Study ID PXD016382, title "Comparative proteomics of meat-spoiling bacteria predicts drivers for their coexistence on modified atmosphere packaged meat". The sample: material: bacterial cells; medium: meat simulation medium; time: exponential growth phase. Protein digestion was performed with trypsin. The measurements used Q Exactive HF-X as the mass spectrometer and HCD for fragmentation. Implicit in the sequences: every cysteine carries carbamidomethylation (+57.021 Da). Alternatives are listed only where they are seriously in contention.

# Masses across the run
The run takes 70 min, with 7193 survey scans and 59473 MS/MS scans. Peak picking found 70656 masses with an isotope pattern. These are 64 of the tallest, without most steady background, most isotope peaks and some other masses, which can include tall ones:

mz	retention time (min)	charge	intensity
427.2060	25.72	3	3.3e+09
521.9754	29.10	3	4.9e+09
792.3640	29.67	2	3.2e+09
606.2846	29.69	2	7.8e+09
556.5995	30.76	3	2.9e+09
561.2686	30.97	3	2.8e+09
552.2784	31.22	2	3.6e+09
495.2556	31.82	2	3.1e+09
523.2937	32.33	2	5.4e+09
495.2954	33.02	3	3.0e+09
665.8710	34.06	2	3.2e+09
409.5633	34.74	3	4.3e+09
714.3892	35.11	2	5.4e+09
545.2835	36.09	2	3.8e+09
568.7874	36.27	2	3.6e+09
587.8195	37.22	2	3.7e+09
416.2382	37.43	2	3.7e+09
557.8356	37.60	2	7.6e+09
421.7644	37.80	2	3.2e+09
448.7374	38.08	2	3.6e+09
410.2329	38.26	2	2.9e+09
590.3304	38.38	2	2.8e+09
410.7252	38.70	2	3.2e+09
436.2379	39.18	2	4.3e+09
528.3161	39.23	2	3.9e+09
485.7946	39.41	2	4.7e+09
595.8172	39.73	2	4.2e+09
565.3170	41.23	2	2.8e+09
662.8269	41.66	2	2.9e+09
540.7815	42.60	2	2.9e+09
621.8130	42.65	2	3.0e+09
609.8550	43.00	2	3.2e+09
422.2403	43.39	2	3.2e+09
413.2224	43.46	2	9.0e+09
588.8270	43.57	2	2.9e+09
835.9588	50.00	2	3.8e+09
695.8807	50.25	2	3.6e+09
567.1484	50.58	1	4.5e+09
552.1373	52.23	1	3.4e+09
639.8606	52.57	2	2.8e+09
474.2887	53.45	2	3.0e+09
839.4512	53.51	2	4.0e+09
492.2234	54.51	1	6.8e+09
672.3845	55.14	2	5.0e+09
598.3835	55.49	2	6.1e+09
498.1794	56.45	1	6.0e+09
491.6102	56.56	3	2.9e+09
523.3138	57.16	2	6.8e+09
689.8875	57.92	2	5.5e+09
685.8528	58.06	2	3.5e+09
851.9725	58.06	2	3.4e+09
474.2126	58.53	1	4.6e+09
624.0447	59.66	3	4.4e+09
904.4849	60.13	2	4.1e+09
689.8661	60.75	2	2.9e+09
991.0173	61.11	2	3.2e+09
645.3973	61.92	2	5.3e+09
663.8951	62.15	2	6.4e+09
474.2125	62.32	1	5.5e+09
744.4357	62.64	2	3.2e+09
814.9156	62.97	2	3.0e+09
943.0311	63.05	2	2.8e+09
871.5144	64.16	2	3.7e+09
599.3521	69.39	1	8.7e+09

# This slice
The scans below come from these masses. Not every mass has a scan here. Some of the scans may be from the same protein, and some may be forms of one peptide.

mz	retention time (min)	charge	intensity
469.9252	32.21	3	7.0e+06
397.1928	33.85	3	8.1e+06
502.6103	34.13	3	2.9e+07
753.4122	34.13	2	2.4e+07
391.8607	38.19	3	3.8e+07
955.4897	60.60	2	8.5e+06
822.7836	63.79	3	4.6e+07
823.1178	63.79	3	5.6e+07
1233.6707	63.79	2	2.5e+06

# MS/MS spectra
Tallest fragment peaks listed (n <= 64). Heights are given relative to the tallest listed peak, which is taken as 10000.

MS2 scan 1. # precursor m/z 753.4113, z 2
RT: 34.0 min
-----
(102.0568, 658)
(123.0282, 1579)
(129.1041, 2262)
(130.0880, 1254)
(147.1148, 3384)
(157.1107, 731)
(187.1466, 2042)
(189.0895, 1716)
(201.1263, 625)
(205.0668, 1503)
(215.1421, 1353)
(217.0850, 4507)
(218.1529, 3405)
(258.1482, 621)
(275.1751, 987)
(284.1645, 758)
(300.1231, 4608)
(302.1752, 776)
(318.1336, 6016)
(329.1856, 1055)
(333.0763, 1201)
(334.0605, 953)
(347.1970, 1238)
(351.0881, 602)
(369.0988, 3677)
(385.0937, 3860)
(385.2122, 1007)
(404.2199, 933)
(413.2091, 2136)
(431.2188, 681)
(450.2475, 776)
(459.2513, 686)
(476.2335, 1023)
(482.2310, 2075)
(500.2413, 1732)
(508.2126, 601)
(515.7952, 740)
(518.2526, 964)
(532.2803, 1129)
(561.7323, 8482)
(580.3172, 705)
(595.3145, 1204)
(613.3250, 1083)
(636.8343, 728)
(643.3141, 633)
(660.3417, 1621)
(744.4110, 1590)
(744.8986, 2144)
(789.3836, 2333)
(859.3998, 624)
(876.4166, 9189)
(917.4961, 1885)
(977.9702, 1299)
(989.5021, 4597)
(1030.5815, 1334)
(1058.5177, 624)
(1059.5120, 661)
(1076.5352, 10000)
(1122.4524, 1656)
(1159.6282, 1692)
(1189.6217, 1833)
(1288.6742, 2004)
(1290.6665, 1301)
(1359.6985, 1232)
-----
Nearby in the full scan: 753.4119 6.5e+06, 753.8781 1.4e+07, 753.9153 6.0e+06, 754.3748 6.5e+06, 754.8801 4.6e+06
Plausible peptides:
- RPIAYSGTAIEEAK (90%)
Protein: Cysteine--tRNA ligase (cysS, A0A2R7ZQV7)
Annotation: 102.0568 [immonium E], 129.1041 [y1-H2O], 130.0880 [y1-NH3], 147.1148 [y1], 201.1263 [y2-NH3], 218.1529 [y2], 329.1856 [y3-H2O], 347.1970 [y3], 450.2475 [b9-H2O^2+], 459.2513 [b9^2+], 515.7952 [b10^2+], 580.3172 [b11^2+], 744.4110 [precursor-H2O^2+], 744.8986 [precursor-NH3^2+], 917.4961 [b9], 1030.5815 [b10], 1159.6282 [b11], 1288.6742 [b12], 1359.6985 [b13]
Likely co-fragmented peptide: SETLSLSEQQEQK (2+), giving 217.0850 [b2], 275.1751 [y2], 318.1336 [b3], 404.2199 [y3], 431.2188 [b4], 518.2526 [b5], 532.2803 [y4], 660.3417 [y5], 789.3836 [y6], 876.4166 [y7], 989.5021 [y8], 1076.5352 [y9], 1189.6217 [y10], 1290.6665 [y11]

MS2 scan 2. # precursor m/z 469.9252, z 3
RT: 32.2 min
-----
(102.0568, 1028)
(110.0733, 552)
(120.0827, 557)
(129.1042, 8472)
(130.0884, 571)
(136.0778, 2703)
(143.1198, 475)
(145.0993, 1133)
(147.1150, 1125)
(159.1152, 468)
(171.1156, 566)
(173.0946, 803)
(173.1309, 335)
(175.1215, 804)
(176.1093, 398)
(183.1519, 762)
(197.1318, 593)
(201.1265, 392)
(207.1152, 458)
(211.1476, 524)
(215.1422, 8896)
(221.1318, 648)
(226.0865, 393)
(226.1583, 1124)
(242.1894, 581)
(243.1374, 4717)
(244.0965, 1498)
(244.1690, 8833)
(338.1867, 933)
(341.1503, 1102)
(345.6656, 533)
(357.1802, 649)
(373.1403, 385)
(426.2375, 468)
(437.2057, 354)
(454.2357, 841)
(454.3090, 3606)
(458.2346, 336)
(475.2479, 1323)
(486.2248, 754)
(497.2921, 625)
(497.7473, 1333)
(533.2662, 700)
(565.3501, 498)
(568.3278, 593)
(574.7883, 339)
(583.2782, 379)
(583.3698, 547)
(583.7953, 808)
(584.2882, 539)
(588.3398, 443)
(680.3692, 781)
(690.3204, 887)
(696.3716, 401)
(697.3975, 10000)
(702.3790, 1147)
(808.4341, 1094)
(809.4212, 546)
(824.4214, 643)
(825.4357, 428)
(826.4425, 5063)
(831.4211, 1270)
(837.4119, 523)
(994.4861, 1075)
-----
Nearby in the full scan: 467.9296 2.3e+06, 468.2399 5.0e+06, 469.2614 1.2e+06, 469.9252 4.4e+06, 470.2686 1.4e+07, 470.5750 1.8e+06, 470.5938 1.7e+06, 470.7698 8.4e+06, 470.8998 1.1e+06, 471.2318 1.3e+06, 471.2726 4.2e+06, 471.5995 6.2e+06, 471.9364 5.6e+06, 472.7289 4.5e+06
Plausible peptides:
- LKTAYENLHYR (90%)
Protein: Cysteine--tRNA ligase (cysS, A0A2R7ZQV7)
Annotation: 102.0568 [immonium E], 110.0733 [immonium H], 136.0778 [immonium Y], 175.1215 [y1], 242.1894 [b2], 338.1867 [y2], 475.2479 [y3], 497.7473 [y7^2+], 533.2662 [y8^2+], 574.7883 [y9-H2O^2+], 583.7953 [y9^2+], 702.3790 [y5], 831.4211 [y6], 994.4861 [y7]
Likely co-fragmented peptide: LENEPIPK (2+), giving 147.1150 [y1], 243.1374 [b2], 244.1690 [y2], 357.1802 [b3], 454.3090 [y4], 486.2248 [b4], 583.2782 [b5], 697.3975 [y6], 826.4425 [y7]

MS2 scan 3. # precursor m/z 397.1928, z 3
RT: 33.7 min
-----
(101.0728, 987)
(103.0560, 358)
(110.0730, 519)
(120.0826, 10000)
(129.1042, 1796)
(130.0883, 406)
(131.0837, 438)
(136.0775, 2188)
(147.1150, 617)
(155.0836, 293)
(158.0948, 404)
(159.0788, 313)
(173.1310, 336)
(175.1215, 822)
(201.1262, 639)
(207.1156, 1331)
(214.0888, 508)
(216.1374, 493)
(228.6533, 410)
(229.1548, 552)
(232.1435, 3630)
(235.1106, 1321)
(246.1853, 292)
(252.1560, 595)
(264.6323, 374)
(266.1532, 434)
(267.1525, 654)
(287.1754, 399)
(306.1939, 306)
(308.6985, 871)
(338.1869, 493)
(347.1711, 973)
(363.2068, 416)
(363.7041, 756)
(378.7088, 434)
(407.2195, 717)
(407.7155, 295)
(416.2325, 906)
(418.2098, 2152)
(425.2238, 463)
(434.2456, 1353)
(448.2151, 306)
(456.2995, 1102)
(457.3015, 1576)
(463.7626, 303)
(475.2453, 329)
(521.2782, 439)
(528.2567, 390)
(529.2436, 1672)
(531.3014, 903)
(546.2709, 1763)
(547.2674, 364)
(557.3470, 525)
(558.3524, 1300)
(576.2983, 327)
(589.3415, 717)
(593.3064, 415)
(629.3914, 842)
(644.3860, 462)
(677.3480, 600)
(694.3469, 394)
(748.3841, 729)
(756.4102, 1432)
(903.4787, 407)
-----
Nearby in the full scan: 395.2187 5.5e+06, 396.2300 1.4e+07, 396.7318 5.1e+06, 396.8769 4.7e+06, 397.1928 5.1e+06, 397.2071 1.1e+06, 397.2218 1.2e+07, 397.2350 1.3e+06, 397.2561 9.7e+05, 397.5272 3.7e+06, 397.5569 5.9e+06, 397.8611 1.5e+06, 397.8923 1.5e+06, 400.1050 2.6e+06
Plausible peptides:
- FFM(ox)ATTHYR (99%)
Protein: Cysteine--tRNA ligase (cysS, A0A2R7ZQV7)
Annotation: 110.0730 [immonium H], 120.0826 [immonium F], 136.0775 [immonium Y], 158.0948 [y1-NH3], 175.1215 [y1], 267.1525 [a2], 338.1869 [y2], 448.2151 [y7^2+], 475.2453 [y3], 576.2983 [y4], 677.3480 [y5], 748.3841 [y6]

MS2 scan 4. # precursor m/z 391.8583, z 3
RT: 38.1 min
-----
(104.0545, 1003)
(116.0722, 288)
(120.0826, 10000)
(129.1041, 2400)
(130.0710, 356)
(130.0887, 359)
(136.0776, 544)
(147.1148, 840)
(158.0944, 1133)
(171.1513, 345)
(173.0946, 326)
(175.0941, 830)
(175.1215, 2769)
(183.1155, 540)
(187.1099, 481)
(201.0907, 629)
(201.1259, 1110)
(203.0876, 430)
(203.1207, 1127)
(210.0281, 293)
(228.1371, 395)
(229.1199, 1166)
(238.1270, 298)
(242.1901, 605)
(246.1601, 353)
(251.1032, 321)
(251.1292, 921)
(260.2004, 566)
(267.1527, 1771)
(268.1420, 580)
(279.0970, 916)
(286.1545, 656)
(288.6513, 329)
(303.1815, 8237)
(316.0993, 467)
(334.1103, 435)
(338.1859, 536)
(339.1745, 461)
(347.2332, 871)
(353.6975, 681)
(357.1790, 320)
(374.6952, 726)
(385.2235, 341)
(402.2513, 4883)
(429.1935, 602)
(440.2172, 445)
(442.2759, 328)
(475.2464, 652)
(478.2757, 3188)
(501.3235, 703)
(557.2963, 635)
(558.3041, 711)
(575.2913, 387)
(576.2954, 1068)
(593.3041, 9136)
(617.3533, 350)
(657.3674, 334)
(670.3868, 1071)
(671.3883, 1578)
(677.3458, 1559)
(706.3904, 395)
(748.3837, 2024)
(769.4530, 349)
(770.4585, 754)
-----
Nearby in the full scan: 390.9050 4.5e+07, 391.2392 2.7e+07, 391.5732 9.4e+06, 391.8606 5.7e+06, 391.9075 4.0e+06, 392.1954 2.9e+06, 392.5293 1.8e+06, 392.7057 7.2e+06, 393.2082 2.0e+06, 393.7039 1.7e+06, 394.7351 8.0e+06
Relative to scan 3, the neutral mass is about 16.00 Da lighter. Recurring here: scan 3's y1, y2, y3, y4, y5 and y6. Moved by the same mass, divided by the ion's charge: scan 3's y7^2+ to 440.2172.
Plausible peptides:
- FFMATTHYR (90%)
Protein: Cysteine--tRNA ligase (cysS, A0A2R7ZQV7)
Annotation: 104.0545 [immonium M], 120.0826 [immonium F], 136.0776 [immonium Y], 158.0944 [y1-NH3], 175.1215 [y1], 238.1270 [y3^2+], 267.1527 [a2], 288.6513 [y4^2+], 338.1859 [y2], 339.1745 [y5^2+], 374.6952 [y6^2+], 440.2172 [y7^2+], 475.2464 [y3], 576.2954 [y4], 677.3458 [y5], 748.3837 [y6]
Likely co-fragmented peptide: IKAELDVVGAR (3+), giving 242.1901 [b2], 246.1601 [y2], 303.1815 [y3], 402.2513 [y4], 501.3235 [y5], 670.3868 [b6], 769.4530 [b7]

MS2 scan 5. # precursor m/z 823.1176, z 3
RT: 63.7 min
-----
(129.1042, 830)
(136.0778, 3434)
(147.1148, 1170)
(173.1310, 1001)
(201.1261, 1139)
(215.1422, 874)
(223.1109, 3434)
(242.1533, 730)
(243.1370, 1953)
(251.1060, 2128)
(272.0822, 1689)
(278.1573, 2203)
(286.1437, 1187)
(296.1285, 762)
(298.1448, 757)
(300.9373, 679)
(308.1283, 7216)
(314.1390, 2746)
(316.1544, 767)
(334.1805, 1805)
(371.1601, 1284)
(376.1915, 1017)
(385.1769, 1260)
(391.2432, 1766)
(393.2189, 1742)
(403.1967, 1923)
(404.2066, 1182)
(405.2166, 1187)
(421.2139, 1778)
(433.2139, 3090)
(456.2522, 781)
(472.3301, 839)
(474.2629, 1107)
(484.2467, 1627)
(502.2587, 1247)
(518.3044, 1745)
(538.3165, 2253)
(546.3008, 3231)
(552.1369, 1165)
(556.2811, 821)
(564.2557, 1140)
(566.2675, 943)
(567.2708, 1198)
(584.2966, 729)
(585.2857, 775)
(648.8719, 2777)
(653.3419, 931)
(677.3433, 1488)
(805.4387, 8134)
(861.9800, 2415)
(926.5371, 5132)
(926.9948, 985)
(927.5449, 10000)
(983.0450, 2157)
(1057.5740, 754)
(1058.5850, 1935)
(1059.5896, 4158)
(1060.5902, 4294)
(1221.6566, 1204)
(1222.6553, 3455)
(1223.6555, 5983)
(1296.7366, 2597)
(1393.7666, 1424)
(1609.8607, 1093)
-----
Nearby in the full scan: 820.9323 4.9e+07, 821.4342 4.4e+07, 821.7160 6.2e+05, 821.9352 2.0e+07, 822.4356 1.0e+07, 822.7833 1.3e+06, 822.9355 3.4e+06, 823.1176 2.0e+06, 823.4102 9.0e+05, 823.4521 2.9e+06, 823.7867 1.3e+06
Plausible peptides:
- LSDSVLELPTDPSFFDKLTTIK isolated at M+1 (90%)
Protein: Cysteine--tRNA ligase (cysS, A0A2R7ZQV7)
Annotation: 129.1042 [y1-H2O], 147.1148 [y1], 173.1310 [a2], 201.1261 [b2], 296.1285 [int(PTD-H2O)], 298.1448 [b3-H2O], 314.1390 [int(PTD)], 316.1544 [b3], 385.1769 [b4-H2O], 474.2629 [a5], 484.2467 [b5-H2O], 502.2587 [b5], 648.8719 [y11^2+], 805.4387 [y14^2+], 861.9800 [y15^2+], 983.0450 [y17^2+], 1296.7366 [y11], 1393.7666 [y12-H2O], 1609.8607 [y14]

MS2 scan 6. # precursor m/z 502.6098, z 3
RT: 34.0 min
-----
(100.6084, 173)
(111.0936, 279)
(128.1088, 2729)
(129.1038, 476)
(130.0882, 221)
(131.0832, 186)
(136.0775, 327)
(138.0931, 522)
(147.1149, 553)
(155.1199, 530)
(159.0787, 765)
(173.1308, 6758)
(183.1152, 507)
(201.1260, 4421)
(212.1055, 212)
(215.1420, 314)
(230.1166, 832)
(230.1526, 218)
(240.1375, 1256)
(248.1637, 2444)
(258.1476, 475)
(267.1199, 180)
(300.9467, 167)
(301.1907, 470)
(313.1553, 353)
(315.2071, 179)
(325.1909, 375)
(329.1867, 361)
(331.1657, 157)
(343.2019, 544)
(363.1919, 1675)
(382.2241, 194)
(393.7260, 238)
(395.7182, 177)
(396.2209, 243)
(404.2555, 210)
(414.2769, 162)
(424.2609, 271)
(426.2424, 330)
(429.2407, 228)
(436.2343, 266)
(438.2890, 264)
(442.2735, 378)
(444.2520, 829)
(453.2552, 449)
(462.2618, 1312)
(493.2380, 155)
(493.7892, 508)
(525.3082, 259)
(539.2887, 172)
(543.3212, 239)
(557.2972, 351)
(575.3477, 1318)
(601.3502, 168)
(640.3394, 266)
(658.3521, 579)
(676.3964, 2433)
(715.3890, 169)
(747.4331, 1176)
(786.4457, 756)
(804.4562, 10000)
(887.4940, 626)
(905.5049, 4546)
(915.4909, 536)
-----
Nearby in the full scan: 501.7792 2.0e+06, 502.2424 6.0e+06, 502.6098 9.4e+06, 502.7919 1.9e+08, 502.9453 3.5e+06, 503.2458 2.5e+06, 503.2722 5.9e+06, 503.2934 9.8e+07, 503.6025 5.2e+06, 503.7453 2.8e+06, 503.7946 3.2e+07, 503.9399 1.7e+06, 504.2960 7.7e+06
Plausible peptides:
- RPIAYSGTAIEEAK (55%)
- another sequence or form (45%)
Protein: Cysteine--tRNA ligase (cysS, A0A2R7ZQV7), if the peptide is right
Annotation: 129.1038 [y1-H2O], 130.0882 [y1-NH3], 136.0775 [immonium Y], 147.1149 [y1], 201.1260 [y2-NH3], 329.1867 [y3-H2O], 438.2890 [b4], 601.3502 [b5]

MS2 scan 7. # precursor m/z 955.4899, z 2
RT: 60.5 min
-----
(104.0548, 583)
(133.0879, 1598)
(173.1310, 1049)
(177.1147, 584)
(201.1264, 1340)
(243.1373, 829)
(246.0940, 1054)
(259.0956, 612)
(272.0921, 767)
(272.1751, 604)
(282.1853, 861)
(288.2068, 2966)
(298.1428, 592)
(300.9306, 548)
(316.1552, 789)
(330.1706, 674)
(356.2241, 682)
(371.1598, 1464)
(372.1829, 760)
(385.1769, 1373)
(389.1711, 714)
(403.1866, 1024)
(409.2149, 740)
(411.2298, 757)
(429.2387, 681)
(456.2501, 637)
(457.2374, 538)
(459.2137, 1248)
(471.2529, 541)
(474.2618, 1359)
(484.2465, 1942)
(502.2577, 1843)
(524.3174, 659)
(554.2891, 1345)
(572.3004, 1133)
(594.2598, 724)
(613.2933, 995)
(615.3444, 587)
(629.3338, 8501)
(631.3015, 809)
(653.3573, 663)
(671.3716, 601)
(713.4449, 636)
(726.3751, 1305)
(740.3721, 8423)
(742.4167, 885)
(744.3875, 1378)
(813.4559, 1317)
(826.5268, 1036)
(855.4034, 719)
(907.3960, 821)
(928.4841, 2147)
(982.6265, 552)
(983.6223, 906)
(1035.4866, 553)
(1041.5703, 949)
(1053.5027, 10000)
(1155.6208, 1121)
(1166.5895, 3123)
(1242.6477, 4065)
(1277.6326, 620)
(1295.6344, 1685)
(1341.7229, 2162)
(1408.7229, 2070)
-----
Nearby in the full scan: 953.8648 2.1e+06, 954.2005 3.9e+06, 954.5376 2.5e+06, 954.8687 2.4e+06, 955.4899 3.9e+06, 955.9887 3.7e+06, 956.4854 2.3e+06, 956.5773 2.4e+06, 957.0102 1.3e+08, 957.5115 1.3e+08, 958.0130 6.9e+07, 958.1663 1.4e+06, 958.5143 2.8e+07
Plausible peptides:
- LSDSVLELPTDPSFFDK (99%)
Protein: Cysteine--tRNA ligase (cysS, A0A2R7ZQV7)
Annotation: 173.1310 [a2], 201.1264 [b2], 243.1373 [int(LE)], 298.1428 [b3-H2O], 316.1552 [b3], 356.2241 [int(LEL)], 385.1769 [b4-H2O], 389.1711 [int(SDSV)], 403.1866 [b4], 409.2149 [y3], 429.2387 [int(SVLE)], 474.2618 [a5], 484.2465 [b5-H2O], 502.2577 [b5], 615.3444 [b6], 726.3751 [b7-H2O], 740.3721 [y6], 744.3875 [b7], 855.4034 [y7], 1035.4866 [y9-H2O], 1053.5027 [y9], 1166.5895 [y10], 1277.6326 [y11-H2O], 1295.6344 [y11], 1408.7229 [y12]

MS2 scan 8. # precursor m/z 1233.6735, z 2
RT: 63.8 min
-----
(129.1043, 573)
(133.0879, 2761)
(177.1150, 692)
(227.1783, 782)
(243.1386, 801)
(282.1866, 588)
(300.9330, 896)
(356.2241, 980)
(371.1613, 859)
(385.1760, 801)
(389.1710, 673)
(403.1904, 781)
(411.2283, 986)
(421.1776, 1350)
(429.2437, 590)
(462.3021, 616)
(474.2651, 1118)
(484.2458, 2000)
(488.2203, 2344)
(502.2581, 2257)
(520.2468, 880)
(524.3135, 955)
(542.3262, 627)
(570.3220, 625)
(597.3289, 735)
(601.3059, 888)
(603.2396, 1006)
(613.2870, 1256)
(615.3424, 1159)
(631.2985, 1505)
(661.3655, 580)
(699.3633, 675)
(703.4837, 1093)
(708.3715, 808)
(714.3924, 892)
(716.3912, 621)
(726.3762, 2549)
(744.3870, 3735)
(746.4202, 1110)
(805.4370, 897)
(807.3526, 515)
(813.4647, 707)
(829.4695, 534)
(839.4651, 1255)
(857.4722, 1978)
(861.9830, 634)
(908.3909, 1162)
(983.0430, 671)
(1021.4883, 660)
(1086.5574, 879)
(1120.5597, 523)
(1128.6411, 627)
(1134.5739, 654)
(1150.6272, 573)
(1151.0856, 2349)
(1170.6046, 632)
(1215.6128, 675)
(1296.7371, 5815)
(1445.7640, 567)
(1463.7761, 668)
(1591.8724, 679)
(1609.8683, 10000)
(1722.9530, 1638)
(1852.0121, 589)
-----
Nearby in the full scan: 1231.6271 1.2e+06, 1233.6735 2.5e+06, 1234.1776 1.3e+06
Compared with scan 7, the neutral mass is about 556.37 Da heavier. The peaks in common include scan 7's b4, b5, b6 and b7. Shifted by that mass: that scan's y6 to 1296.7371 (y11 here), y9 to 1609.8683 (y14 here), y10 to 1722.9530 (y15 here), y11 to 1852.0121 (y16 here).
Plausible peptides:
- LSDSVLELPTDPSFFDKLTTIK (90%)
Protein: Cysteine--tRNA ligase (cysS, A0A2R7ZQV7)
Annotation: 129.1043 [y1-H2O], 243.1386 [int(LE)], 356.2241 [int(LEL)], 385.1760 [b4-H2O], 389.1710 [int(SDSV)], 403.1904 [b4], 462.3021 [y4], 474.2651 [a5], 484.2458 [b5-H2O], 502.2581 [b5], 597.3289 [b6-H2O], 615.3424 [b6], 703.4837 [y6], 716.3912 [a7], 726.3762 [b7-H2O], 744.3870 [b7], 805.4370 [y14^2+], 839.4651 [b8-H2O], 857.4722 [b8], 861.9830 [y15^2+], 983.0430 [y17^2+], 1170.6046 [b11], 1296.7371 [y11], 1609.8683 [y14], 1722.9530 [y15], 1852.0121 [y16]

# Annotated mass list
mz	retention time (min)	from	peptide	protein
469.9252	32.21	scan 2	LKTAYENLHYR	cysS
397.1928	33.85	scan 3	FFM(ox)ATTHYR	cysS
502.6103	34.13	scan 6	RPIAYSGTAIEEAK (uncertain)	cysS, if the peptide is right
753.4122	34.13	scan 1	RPIAYSGTAIEEAK	cysS
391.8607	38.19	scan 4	FFMATTHYR	cysS
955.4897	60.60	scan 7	LSDSVLELPTDPSFFDK	cysS
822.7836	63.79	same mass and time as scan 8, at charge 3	LSDSVLELPTDPSFFDKLTTIK	cysS
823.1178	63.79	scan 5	LSDSVLELPTDPSFFDKLTTIK isolated at M+1	cysS
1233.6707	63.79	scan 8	LSDSVLELPTDPSFFDKLTTIK	cysS

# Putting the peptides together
- Scans 1, 2, 3, 4, 5, 7 and 8: 5 peptides of Cysteine--tRNA ligase (cysS, A0A2R7ZQV7). These scans cover residues 296-318 and 324-356 of its 471 residues. Scan 6 may belong here too.